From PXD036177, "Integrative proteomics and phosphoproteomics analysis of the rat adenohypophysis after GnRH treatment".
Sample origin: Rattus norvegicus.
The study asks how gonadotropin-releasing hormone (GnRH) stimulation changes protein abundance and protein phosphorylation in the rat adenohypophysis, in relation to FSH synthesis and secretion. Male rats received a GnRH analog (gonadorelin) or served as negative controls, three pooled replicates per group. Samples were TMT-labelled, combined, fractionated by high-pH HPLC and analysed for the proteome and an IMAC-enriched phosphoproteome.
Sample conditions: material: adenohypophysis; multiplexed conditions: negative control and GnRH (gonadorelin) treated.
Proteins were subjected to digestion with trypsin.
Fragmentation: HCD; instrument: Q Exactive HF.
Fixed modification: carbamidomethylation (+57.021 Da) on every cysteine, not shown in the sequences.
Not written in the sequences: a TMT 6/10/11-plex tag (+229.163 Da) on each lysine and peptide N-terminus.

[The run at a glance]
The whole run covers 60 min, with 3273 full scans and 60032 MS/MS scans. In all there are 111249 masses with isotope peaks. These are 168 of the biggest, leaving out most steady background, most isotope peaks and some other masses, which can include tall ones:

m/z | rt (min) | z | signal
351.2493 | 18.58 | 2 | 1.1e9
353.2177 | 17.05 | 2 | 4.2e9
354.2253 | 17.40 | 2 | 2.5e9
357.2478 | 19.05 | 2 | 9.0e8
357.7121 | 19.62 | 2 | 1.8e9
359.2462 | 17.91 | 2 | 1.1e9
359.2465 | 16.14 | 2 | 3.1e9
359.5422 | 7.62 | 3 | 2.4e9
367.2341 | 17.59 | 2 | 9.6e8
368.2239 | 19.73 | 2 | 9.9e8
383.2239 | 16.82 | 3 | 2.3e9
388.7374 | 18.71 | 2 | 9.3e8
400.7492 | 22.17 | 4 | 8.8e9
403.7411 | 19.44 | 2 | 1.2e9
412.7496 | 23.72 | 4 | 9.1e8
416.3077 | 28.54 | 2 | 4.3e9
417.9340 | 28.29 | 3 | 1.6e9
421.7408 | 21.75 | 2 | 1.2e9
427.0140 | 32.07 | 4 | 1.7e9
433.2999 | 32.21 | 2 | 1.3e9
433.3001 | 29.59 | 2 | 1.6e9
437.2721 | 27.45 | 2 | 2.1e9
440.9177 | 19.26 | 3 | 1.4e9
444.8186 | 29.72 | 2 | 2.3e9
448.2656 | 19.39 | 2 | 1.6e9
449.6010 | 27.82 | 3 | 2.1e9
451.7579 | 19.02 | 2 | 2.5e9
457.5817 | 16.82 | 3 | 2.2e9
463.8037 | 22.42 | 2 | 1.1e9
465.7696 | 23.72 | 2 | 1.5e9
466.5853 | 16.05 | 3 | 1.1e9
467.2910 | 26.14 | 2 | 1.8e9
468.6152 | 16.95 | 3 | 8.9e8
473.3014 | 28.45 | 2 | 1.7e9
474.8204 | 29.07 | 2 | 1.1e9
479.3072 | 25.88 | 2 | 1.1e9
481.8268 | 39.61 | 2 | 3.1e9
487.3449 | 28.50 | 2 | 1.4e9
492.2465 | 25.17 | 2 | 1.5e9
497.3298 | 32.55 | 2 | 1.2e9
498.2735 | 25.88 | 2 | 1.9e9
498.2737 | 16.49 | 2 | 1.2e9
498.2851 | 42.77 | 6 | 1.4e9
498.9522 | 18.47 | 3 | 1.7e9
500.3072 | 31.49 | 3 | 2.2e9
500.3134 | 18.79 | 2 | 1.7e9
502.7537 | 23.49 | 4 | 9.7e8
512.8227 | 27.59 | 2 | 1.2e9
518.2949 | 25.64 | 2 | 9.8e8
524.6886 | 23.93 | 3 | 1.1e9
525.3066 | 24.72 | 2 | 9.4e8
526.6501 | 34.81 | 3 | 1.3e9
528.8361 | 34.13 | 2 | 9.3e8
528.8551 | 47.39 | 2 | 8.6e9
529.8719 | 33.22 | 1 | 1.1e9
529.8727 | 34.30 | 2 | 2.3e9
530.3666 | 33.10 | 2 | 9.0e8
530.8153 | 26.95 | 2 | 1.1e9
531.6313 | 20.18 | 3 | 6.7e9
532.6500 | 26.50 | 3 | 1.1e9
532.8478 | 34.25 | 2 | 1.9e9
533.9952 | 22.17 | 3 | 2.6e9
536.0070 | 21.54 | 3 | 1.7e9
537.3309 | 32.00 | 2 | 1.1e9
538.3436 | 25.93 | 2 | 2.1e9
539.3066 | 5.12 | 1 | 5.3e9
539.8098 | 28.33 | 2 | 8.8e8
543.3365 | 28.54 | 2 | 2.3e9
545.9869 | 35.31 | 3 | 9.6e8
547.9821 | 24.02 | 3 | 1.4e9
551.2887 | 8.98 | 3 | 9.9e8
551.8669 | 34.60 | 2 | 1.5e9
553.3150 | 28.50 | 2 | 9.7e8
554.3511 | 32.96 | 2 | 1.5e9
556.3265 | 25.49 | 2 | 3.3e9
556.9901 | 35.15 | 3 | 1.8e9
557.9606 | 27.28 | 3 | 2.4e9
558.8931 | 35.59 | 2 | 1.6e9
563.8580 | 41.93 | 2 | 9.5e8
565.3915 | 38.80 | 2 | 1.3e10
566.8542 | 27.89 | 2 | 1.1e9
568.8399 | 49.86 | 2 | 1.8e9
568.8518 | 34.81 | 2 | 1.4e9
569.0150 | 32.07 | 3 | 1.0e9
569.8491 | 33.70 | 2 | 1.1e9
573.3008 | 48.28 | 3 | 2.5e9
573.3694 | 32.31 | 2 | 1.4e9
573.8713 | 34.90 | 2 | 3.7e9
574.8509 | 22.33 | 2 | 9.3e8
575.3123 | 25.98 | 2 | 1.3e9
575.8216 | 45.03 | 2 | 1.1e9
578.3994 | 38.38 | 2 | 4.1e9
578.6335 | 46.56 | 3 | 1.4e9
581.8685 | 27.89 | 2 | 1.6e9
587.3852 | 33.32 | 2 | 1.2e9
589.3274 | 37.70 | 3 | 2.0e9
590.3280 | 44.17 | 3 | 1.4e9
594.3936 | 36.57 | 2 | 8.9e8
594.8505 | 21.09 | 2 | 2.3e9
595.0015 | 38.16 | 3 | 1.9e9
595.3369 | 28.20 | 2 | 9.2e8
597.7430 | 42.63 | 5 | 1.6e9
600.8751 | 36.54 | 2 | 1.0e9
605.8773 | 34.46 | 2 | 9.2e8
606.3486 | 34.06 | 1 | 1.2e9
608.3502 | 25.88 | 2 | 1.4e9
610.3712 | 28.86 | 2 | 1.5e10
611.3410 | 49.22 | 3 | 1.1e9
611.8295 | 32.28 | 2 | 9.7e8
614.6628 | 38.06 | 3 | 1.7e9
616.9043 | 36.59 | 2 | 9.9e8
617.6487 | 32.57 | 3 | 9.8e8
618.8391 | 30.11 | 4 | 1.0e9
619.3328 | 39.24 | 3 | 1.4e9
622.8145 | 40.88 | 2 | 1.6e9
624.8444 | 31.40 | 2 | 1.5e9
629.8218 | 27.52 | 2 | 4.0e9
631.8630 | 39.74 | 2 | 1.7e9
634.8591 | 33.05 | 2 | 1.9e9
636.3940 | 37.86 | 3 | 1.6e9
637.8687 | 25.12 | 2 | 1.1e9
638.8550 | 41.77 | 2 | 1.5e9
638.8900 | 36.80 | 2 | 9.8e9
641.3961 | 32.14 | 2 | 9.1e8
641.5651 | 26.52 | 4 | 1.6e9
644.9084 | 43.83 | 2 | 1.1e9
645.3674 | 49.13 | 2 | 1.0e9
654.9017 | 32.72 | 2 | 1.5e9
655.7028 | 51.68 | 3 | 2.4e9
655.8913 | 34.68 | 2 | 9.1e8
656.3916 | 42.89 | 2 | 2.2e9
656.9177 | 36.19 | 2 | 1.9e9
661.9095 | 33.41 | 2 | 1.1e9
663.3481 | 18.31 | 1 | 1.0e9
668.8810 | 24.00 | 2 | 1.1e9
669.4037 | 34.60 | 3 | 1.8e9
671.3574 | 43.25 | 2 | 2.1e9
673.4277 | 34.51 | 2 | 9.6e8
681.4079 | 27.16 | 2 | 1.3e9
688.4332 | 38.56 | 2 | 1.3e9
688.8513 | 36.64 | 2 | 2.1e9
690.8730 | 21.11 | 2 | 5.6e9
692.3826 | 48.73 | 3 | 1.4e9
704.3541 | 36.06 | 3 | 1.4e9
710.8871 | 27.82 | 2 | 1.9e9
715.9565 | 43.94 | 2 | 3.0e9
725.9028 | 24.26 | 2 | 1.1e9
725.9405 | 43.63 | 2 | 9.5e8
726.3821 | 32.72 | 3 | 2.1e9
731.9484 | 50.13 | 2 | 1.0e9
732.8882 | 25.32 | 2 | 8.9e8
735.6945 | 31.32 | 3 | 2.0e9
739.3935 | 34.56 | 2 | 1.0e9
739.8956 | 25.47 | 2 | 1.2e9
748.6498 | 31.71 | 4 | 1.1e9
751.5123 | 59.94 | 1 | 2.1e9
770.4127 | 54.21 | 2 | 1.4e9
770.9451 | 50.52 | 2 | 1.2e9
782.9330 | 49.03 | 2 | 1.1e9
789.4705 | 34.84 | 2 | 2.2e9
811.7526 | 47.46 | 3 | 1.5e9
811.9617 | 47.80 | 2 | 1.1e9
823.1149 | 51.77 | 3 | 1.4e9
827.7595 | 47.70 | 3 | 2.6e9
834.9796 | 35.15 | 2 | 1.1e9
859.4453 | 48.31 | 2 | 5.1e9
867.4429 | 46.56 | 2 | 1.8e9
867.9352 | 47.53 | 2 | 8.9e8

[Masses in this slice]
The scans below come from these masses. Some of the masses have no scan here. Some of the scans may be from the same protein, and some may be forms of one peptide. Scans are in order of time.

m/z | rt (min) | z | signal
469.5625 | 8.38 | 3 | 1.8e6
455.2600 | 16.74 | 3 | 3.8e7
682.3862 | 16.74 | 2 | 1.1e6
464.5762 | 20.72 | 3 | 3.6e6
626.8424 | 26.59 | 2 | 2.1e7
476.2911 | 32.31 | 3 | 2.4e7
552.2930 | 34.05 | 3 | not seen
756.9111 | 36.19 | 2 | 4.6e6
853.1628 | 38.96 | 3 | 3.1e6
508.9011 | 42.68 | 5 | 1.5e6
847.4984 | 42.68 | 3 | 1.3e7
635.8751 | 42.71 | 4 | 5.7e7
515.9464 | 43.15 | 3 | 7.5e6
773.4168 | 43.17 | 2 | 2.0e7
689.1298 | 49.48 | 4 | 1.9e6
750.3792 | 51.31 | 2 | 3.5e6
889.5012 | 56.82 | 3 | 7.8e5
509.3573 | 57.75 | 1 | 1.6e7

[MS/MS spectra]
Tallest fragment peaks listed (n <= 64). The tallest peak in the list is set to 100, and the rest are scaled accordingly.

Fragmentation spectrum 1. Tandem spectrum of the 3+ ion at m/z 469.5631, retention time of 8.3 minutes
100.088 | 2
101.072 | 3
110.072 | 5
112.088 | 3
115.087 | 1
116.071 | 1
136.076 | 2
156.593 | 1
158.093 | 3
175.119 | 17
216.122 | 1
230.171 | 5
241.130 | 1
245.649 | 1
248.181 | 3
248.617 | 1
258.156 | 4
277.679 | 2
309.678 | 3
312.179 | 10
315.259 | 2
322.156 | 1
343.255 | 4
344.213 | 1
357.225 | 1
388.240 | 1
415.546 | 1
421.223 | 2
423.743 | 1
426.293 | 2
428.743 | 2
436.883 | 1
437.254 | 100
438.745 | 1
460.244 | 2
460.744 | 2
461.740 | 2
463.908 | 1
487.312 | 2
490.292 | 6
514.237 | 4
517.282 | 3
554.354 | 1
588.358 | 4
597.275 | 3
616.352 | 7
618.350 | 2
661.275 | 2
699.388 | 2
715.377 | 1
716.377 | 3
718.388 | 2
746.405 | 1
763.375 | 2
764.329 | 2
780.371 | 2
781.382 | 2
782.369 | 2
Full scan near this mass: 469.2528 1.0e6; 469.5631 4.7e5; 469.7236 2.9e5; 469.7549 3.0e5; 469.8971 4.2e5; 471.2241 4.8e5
Explained peaks: 175.119 is y1 +R, 312.179 is y2 +H, 156.593 is y2^2, 514.237 is y4 +SD, 661.275 is y5 +M[+15.9949], 343.255 is b1 +I, 490.292 is b2 +M[+15.9949], 618.350 is b3 +Q, 746.405 is b4 +Q, 158.093 is y1-NH3, 248.617 is y4-H2O^2, 597.275 is y5-CH4SO, 426.293 is b2-CH4SO, 554.354 is b3-CH4SO, 315.259 is a1, 101.072 is imm. Q, 110.072 is imm. H, 112.088 is imm. R-NH3, 230.171 is cleaved tag
Candidate sequences: {"IM[+15.9949]QQM[+15.9949]SDHR": "99%"}

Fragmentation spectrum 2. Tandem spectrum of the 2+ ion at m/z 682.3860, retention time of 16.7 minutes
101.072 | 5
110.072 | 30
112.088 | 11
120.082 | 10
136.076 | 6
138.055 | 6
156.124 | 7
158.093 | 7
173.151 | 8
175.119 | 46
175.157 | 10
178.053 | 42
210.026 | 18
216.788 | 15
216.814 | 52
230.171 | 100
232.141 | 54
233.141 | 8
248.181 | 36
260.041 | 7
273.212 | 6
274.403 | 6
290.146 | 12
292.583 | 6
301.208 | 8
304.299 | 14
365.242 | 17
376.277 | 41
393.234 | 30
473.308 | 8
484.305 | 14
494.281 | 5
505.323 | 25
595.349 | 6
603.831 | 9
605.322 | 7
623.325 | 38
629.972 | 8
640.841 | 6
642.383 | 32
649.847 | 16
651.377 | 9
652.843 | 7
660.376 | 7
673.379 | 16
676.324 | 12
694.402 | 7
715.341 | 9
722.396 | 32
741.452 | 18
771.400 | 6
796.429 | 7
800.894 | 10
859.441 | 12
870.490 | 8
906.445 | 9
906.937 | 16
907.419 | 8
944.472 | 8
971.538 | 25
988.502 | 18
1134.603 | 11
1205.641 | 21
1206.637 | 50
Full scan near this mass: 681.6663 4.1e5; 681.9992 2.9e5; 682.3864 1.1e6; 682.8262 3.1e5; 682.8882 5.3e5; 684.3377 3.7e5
Explained peaks: 376.277 is y1 +K, 505.323 is y2 +E, 642.383 is y3 +H, 741.452 is y4 +V, 870.490 is y5 +E, 971.538 is y6 +T, 393.234 is b1 +Y, 494.281 is b2 +T, 623.325 is b3 +E, 722.396 is b4 +V, 859.441 is b5 +H, 988.502 is b6 +E, 605.322 is b3-H2O, 365.242 is a1, 694.402 is a4, 673.379 is precursor-H2O^2, 110.072 is imm. H, 136.076 is imm. Y, 230.171 is cleaved tag
Candidate sequences: {"YTEVHEK": "99%"}

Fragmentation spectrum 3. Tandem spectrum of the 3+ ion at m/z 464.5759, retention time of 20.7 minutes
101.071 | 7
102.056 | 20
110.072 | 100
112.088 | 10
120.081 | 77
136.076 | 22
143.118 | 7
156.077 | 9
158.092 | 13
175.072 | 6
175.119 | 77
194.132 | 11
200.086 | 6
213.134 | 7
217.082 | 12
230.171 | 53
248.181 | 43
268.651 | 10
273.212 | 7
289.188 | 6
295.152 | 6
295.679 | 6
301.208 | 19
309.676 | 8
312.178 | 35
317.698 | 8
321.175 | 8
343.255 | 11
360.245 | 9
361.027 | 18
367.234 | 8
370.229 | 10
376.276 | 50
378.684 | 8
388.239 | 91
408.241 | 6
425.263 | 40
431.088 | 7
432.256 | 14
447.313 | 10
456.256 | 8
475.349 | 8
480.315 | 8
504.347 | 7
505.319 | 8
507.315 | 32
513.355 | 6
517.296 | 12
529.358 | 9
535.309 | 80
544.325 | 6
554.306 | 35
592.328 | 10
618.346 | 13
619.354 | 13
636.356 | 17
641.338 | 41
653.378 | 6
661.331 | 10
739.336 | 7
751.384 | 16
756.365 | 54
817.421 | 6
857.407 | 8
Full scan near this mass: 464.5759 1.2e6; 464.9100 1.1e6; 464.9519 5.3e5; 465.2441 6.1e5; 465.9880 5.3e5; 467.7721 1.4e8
Explained peaks: 175.119 is y1 +R, 312.178 is y2 +H, 425.263 is y3 +L, 213.134 is y3^2, 554.306 is y4 +E, 641.338 is y5 +S, 321.175 is y5^2, 756.365 is y6 +N[+0.9840], 378.684 is y6^2, 857.407 is y7 +T, 301.208 is b1 +A, 388.239 is b2 +S, 535.309 is b3 +F, 636.356 is b4 +T, 751.384 is b5 +N[+0.9840], 158.092 is y1-NH3, 295.152 is y2-NH3, 268.651 is y4-H2O^2, 739.336 is y6-NH3, 370.229 is b2-H2O, 517.296 is b3-H2O, 618.346 is b4-H2O, 273.212 is a1, 360.245 is a2, 507.315 is a3, 217.082 is int TN[+0.9840], 102.056 is imm. E, 110.072 is imm. H, 112.088 is imm. R-NH3, 120.081 is imm. F, 230.171 is cleaved tag
Candidate sequences: {"ASFTN[+0.9840]SELHR": "99%"}

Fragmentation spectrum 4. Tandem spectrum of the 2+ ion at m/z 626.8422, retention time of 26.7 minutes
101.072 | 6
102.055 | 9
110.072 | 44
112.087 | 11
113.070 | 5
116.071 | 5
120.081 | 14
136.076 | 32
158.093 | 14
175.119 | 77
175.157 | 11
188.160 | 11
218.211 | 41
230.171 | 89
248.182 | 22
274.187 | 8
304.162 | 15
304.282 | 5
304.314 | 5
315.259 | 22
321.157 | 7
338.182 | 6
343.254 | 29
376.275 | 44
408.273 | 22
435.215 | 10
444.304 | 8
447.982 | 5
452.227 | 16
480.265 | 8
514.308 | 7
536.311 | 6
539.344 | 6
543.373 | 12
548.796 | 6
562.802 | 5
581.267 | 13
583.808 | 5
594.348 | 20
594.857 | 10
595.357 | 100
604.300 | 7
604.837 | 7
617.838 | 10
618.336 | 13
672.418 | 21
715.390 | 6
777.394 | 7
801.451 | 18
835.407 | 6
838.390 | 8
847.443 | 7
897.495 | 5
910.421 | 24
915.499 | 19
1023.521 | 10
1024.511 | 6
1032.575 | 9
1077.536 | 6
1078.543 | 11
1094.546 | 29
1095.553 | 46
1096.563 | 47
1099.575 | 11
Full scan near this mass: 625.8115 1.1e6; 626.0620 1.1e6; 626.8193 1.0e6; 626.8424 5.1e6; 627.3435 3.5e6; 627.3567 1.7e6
Explained peaks: 175.119 is y1 +R, 338.182 is y2 +Y, 452.227 is y3 +N, 581.267 is y4 +E, 910.421 is y7 +TVE, 343.254 is b1 +L, 444.304 is b2 +T, 543.373 is b3 +V, 672.418 is b4 +E, 801.451 is b5 +E, 915.499 is b6 +N, 1078.543 is b7 +Y, 158.093 is y1-NH3, 321.157 is y2-NH3, 897.495 is b6-H2O, 315.259 is a1, 617.838 is precursor-H2O^2, 618.336 is precursor-NH3^2, 102.055 is imm. E, 112.087 is imm. R-NH3, 136.076 is imm. Y, 230.171 is cleaved tag
Candidate sequences: {"LTVEENYR": "99%"}

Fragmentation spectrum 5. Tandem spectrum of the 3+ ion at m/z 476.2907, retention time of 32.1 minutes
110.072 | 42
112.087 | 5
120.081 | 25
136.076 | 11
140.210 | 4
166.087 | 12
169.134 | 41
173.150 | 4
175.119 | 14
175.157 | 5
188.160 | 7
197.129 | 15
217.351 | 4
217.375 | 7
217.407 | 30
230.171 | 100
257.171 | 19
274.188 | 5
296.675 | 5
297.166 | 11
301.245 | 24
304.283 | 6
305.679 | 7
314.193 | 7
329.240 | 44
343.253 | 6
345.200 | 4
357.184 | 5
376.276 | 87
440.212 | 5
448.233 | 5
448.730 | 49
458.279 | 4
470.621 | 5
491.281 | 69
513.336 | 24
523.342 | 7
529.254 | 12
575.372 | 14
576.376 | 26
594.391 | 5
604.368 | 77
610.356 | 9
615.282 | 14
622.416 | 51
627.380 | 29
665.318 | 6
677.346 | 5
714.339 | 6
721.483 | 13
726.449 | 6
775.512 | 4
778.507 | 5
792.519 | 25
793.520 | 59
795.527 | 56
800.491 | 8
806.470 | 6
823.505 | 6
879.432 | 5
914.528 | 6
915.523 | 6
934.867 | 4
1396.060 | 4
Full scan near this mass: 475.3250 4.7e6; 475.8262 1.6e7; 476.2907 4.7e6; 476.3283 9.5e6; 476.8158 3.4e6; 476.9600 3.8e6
Explained peaks: 376.276 is y1 +K, 513.336 is y2 +H, 257.171 is y2^2, 627.380 is y3 +N, 314.193 is y3^2, 726.449 is y4 +V, 823.505 is y5 +P, 491.281 is b2 +FN, 604.368 is b3 +I, 800.491 is b5 +PV, 914.528 is b6 +N, 610.356 is y3-NH3, 305.679 is y3-NH3^2, 806.470 is y5-NH3, 576.376 is a3, 470.621 is precursor-NH3^3, 448.233 is int PVNH, 110.072 is imm. H, 120.081 is imm. F, 230.171 is cleaved tag
Candidate sequences: {"FNIPVNHK": "99%"}

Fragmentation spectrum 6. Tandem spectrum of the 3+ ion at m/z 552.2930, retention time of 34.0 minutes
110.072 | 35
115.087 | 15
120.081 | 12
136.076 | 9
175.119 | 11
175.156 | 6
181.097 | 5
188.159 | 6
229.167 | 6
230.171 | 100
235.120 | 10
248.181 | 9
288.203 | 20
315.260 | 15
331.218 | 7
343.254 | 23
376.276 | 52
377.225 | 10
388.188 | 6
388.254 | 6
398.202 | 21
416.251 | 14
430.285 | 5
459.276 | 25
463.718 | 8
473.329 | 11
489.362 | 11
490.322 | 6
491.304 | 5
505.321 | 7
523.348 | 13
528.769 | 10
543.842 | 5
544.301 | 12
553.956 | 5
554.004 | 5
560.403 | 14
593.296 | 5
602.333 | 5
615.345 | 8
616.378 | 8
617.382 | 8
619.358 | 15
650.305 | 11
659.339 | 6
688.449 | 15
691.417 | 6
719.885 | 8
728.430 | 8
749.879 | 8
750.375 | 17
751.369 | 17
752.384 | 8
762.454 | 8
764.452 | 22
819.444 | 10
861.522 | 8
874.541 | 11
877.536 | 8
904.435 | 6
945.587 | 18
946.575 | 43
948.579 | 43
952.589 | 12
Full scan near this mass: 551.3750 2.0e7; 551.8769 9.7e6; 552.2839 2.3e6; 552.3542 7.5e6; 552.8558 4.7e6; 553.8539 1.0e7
Explained peaks: nothing assigned
Candidate sequences: none found

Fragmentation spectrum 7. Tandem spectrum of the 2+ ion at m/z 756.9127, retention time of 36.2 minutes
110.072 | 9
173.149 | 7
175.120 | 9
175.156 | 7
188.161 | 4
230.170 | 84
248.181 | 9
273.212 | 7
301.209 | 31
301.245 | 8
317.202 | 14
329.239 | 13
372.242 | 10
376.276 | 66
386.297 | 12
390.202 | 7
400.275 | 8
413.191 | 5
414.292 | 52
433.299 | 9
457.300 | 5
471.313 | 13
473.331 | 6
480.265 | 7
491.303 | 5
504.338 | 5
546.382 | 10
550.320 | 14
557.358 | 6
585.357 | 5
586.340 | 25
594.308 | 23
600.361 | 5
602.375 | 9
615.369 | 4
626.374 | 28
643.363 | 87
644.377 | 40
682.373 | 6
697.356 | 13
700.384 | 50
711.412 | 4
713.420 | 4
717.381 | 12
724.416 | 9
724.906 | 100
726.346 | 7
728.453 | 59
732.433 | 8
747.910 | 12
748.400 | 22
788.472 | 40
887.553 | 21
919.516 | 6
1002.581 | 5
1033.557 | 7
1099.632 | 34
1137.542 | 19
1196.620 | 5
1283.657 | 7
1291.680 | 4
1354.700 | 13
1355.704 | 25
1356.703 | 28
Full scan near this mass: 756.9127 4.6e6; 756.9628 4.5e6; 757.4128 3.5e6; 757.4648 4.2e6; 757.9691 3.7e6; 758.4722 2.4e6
Explained peaks: 376.276 is y1 +K, 491.303 is y2 +D, 788.472 is y5 +PSL, 919.516 is y6 +M, 1033.557 is y7 +N, 1196.620 is y8 +Y, 317.202 is b1 +S, 480.265 is b2 +Y, 594.308 is b3 +N, 1137.542 is b8, 747.910 is precursor-H2O^2, 748.400 is precursor-NH3^2, 230.170 is cleaved tag
Candidate sequences: {"SYNMPSLDK": "99%"}

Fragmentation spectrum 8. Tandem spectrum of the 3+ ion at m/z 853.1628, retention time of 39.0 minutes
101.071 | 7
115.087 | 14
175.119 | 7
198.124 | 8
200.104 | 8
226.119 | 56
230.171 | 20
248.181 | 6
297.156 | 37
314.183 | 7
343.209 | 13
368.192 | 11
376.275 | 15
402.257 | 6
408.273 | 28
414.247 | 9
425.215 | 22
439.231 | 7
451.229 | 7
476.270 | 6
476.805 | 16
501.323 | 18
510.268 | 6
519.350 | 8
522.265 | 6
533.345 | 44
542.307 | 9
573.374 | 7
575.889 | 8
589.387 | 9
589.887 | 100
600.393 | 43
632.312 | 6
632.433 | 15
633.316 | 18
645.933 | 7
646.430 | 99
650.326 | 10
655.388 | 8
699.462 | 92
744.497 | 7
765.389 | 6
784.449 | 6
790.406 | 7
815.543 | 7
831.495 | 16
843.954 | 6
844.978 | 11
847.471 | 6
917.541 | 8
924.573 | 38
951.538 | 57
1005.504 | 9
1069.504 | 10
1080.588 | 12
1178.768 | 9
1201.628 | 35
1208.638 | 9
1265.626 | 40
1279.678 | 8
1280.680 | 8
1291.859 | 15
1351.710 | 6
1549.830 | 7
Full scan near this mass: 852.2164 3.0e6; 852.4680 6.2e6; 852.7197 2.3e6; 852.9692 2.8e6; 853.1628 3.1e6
Explained peaks: 376.275 is y1 +K, 1069.504 is y7, 1265.626 is y9 +PV, 633.316 is y9^2, 815.543 is b3 +LKD, 408.273 is b3^2, 476.805 is b4^2 +H, 533.345 is b5^2 +L, 1178.768 is b6 +L, 589.887 is b6^2, 1291.859 is b7 +I, 646.430 is b7^2, 744.497 is b9^2 +PV, 1005.504 is y7-CH4SO, 1201.628 is y9-CH4SO, 831.495 is precursor-CH4SO^3, 230.171 is cleaved tag
Candidate sequences: {"LKDHLLIPVSNSEM[+15.9949]EK with an M+1 precursor": "80%"}

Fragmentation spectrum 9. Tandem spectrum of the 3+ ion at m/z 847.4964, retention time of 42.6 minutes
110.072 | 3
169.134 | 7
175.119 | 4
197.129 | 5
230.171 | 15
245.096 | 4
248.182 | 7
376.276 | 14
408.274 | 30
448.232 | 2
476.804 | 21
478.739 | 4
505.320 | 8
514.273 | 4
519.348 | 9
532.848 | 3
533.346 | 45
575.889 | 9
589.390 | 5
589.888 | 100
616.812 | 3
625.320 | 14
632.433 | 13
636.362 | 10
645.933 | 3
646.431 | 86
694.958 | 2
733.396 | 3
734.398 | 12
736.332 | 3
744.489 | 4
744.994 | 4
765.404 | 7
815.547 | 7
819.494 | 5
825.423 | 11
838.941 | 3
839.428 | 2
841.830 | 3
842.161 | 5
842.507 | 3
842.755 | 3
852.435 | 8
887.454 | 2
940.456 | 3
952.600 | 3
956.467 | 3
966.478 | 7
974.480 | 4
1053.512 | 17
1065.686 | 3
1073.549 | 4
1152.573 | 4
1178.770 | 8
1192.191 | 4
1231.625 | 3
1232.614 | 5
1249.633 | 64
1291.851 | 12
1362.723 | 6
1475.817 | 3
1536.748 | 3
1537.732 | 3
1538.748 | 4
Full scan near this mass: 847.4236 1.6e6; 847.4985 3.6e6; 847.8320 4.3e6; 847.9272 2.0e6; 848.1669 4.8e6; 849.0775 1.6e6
Explained peaks: 376.276 is y1 +K, 505.320 is y2 +E, 636.362 is y3 +M, 765.404 is y4 +E, 852.435 is y5 +S, 966.478 is y6 +N, 1053.512 is y7 +S, 1152.573 is y8 +V, 1249.633 is y9 +P, 625.320 is y9^2, 1362.723 is y10 +I, 815.547 is b3 +LKD, 408.274 is b3^2, 952.600 is b4 +H, 476.804 is b4^2, 1065.686 is b5 +L, 533.346 is b5^2, 1178.770 is b6 +L, 589.888 is b6^2, 1291.851 is b7 +I, 646.431 is b7^2, 694.958 is b8^2 +P, 744.489 is b9^2 +V, 1231.625 is y9-H2O, 1232.614 is y9-NH3, 616.812 is y9-NH3^2, 841.830 is precursor-NH3^3, 169.134 is int PV-CO, 197.129 is int PV, 110.072 is imm. H, 230.171 is cleaved tag, 744.994 is b9^2 isotope, 842.161 is precursor-NH3^3 isotope
Candidate sequences: {"LKDHLLIPVSNSEMEK": "99%"}

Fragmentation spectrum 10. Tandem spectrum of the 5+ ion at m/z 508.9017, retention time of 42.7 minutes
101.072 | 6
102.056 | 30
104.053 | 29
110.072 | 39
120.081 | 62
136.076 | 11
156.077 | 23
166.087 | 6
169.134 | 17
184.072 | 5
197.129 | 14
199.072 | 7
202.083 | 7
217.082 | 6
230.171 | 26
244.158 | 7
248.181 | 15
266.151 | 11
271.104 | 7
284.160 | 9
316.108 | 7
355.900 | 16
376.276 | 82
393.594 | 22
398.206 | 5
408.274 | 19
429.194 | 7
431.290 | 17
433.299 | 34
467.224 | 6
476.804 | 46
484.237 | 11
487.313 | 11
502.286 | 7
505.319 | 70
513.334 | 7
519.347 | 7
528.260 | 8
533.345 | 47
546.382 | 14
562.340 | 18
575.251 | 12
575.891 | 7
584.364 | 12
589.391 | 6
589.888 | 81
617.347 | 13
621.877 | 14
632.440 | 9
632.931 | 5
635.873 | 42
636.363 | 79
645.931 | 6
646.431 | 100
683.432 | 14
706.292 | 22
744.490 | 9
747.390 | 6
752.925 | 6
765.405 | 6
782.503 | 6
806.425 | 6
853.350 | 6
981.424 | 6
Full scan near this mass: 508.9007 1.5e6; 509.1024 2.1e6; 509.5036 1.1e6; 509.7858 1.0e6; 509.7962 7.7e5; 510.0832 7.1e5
The same neutral mass as scan 9, in a different charge state and at about the same time. Shared peaks include scan 9's b5^2, b6^2, b7^2, b9^2, y1, y2, y3 and y4.
Explained peaks: 376.276 is y1 +K, 505.319 is y2 +E, 636.363 is y3 +M, 765.405 is y4 +E, 408.274 is b3^2 +LKD, 476.804 is b4^2 +H, 533.345 is b5^2 +L, 355.900 is b5^3, 589.888 is b6^2 +L, 393.594 is b6^3, 646.431 is b7^2 +I, 431.290 is b7^3, 744.490 is b9^2 +PV, 487.313 is y2-H2O, 244.158 is y2-H2O^2, 747.390 is y4-H2O, 635.873 is precursor^4, 169.134 is int PV-CO, 184.072 is int SN-H2O, 197.129 is int PV, 199.072 is int SE-H2O, 202.083 is int SN, 217.082 is int SE, 266.151 is int PVS-H2O, 284.160 is int PVS, 398.206 is int PVSN, 102.056 is imm. E, 104.053 is imm. M, 110.072 is imm. H, 230.171 is cleaved tag
Candidate sequences: {"LKDHLLIPVSNSEMEK": "99%"}

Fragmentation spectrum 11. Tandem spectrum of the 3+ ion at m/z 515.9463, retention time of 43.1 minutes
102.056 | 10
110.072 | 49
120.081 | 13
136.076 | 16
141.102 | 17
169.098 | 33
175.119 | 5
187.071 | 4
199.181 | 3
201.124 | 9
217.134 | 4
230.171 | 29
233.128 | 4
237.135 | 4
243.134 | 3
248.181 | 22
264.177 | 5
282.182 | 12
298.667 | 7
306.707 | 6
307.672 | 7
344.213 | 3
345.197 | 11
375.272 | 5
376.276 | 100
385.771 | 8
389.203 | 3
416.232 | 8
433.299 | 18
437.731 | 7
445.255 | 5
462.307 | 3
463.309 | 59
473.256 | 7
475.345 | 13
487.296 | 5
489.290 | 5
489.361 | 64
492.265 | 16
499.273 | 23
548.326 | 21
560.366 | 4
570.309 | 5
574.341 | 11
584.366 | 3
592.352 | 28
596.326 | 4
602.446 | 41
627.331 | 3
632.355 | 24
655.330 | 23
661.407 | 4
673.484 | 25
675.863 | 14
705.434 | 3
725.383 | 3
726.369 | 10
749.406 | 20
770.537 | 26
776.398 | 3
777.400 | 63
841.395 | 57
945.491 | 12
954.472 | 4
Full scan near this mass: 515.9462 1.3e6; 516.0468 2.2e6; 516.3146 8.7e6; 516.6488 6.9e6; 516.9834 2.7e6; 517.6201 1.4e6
Explained peaks: 376.276 is y1 +K, 463.309 is y2 +S, 592.352 is y3 +E, 705.434 is y4 +L, 345.197 is b1 +D, 492.265 is b2 +F, 655.330 is b3 +Y, 726.369 is b4 +A, 841.395 is b5 +D, 954.472 is b6 +L, 574.341 is y3-H2O, 344.213 is y4-H2O^2, 627.331 is a3, 102.056 is imm. E, 120.081 is imm. F, 136.076 is imm. Y, 230.171 is cleaved tag
Candidate sequences: {"DFYADLESK": "99%"}

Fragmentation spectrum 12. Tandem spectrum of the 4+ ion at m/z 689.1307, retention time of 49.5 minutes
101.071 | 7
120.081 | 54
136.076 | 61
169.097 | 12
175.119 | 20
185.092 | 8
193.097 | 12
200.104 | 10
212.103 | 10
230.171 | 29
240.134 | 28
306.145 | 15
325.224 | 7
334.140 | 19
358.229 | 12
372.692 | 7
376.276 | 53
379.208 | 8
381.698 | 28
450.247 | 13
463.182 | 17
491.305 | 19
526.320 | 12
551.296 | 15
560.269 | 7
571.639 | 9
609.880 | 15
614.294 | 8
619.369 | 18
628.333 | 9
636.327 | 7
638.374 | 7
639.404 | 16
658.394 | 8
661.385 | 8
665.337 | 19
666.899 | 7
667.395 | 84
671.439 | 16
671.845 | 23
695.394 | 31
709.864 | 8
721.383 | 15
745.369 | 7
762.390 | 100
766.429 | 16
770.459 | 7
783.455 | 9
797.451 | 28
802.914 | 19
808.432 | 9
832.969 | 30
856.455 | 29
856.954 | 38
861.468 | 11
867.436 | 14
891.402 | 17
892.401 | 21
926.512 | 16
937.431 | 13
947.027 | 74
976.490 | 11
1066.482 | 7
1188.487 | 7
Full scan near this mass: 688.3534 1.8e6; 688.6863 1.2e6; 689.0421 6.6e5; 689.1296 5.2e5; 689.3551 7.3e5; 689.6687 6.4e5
Explained peaks: 175.119 is y1 +R, 379.208 is y3 +FG, 450.247 is y4 +A, 551.296 is y5 +T, 665.337 is y6 +N, 762.390 is y7 +P, 381.698 is y7^2, 861.468 is y8 +V, 976.490 is y9 +D, 619.369 is b3 +FEL, 609.880 is b6^2 +LEK, 667.395 is b7^2 +D, 797.451 is b9^2 +PY, 832.969 is b10^2 +A, 947.027 is b12^2 +LD, 745.369 is y7-NH3, 372.692 is y7-H2O^2, 658.394 is b7-H2O^2, 212.103 is int PN, 560.269 is int PYALD, 120.081 is imm. F, 136.076 is imm. Y, 230.171 is cleaved tag
Candidate sequences: {"FELLEKDPYALDVPNTAFGR": "99%"}

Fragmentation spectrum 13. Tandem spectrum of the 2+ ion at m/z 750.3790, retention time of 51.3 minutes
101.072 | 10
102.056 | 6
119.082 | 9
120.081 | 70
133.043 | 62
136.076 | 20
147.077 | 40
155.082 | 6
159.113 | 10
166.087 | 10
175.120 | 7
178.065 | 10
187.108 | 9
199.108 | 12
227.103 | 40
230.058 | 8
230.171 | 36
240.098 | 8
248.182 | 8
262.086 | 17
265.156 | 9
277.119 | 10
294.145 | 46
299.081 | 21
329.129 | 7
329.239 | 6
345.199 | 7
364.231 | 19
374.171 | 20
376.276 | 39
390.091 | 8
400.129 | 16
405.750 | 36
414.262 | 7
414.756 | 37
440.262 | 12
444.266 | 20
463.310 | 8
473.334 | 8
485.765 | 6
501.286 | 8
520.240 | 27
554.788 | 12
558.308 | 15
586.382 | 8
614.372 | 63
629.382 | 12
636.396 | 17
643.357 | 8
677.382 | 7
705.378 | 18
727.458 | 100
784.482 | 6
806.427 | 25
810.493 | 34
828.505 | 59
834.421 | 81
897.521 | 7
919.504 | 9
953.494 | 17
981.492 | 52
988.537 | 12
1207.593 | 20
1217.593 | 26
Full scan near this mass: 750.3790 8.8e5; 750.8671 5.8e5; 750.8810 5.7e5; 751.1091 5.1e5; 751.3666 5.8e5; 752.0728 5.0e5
Explained peaks: 166.087 is y1 +F, 265.156 is y2 +V, 329.239 is b1 +V, 444.266 is b2 +D, 501.286 is b3 +G, 614.372 is b4 +L, 727.458 is b5 +L, 828.505 is b6 +T, 988.537 is b7 +C, 810.493 is b6-H2O, 1217.593 is b9-H2O, 586.382 is a4, 120.081 is imm. F, 133.043 is imm. C(cam), 230.171 is cleaved tag
Candidate sequences: {"VDGLLTCCSVF": "99%"}

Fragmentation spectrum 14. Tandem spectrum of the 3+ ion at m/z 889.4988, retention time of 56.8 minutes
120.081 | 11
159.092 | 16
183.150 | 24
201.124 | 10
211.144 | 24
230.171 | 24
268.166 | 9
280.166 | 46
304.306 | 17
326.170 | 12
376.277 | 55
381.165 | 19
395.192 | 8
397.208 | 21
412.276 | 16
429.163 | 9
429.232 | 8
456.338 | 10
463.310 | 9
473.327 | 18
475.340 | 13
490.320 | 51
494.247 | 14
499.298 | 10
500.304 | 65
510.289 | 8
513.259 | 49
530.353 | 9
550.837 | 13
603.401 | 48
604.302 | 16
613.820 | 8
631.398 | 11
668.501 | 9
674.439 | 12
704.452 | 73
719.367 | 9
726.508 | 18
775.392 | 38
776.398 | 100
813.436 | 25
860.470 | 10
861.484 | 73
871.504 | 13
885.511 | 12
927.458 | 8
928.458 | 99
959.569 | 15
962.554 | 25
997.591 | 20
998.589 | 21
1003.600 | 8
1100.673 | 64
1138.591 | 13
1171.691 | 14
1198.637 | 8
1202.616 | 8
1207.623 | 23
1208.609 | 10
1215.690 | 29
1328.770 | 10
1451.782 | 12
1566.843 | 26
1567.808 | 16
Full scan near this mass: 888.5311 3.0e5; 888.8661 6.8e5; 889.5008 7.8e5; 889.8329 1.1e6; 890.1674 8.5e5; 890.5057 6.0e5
Explained peaks: 376.277 is y1 +K, 490.320 is y2 +N, 603.401 is y3 +L, 704.452 is y4 +T, 1003.600 is y6 +LW, 1100.673 is y7 +P, 550.837 is y7^2, 1215.690 is y8 +D, 1328.770 is y9 +L, 500.304 is b3 +AAQ, 813.436 is b6 +PTD, 928.458 is b7 +D, 1138.591 is b9 +PL, 1451.782 is b12 +SLL, 1566.843 is b13 +D, 1207.623 is b10-H2O, 1208.609 is b10-NH3, 183.150 is int PL-CO, 201.124 is int LS, 211.144 is int PL, 326.170 is int DPL, 429.163 is int PTDD, 429.232 is int SLLD, 159.092 is imm. W, 230.171 is cleaved tag
Candidate sequences: {"AAQPTDDPLSLLDPLWTLNK": "99%"}

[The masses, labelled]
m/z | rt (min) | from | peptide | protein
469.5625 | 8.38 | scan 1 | IM[+15.9949]QQM[+15.9949]SDHR | Ddah1
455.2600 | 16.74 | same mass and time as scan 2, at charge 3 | YTEVHEK | Ptpn23
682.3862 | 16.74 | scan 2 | YTEVHEK | Ptpn23
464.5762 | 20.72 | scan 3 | ASFTN[+0.9840]SELHR | Ptpn23
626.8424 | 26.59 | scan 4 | LTVEENYR | Mia2
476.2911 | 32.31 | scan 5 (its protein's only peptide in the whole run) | FNIPVNHK | Cfi (rests on one peptide)
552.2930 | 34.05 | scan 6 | no label | -
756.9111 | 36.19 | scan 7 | SYNMPSLDK | Mia2
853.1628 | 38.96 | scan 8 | LKDHLLIPVSNSEM[+15.9949]EK with an M+1 precursor (uncertain) | Ddah1, if the peptide is right
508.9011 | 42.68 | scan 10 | LKDHLLIPVSNSEMEK | Ddah1
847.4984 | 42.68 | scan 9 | LKDHLLIPVSNSEMEK | Ddah1
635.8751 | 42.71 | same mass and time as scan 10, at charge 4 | LKDHLLIPVSNSEMEK | Ddah1
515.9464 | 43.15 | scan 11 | DFYADLESK | Ptpn23
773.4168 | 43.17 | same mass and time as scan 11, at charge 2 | DFYADLESK | Ptpn23
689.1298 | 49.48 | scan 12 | FELLEKDPYALDVPNTAFGR | Mia2
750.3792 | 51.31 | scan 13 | VDGLLTCCSVF | Ddah1
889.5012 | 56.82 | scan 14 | AAQPTDDPLSLLDPLWTLNK | Ptpn23
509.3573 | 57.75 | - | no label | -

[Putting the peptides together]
- Scans 1, 9, 10 and 13: 3 peptides of N(G),N(G)-dimethylarginine dimethylaminohydrolase 1 (Ddah1, O08557). These scans cover residues 200-208 and 252-278 of its 285 residues. Scan 8 may belong here too.
- Scans 2, 3, 11 and 14: 4 peptides of Tyrosine-protein phosphatase non-receptor type 23 (Ptpn23, O88902). These scans cover residues 328-344, 504-512 and 1479-1498 of its 1499 residues.
- Scans 4, 7 and 12: 3 peptides of Melanoma inhibitory activity protein 2 (Mia2, A0A8I5ZSK4). These scans cover residues 1004-1011, 1099-1118 and 1244-1252 of its 1405 residues.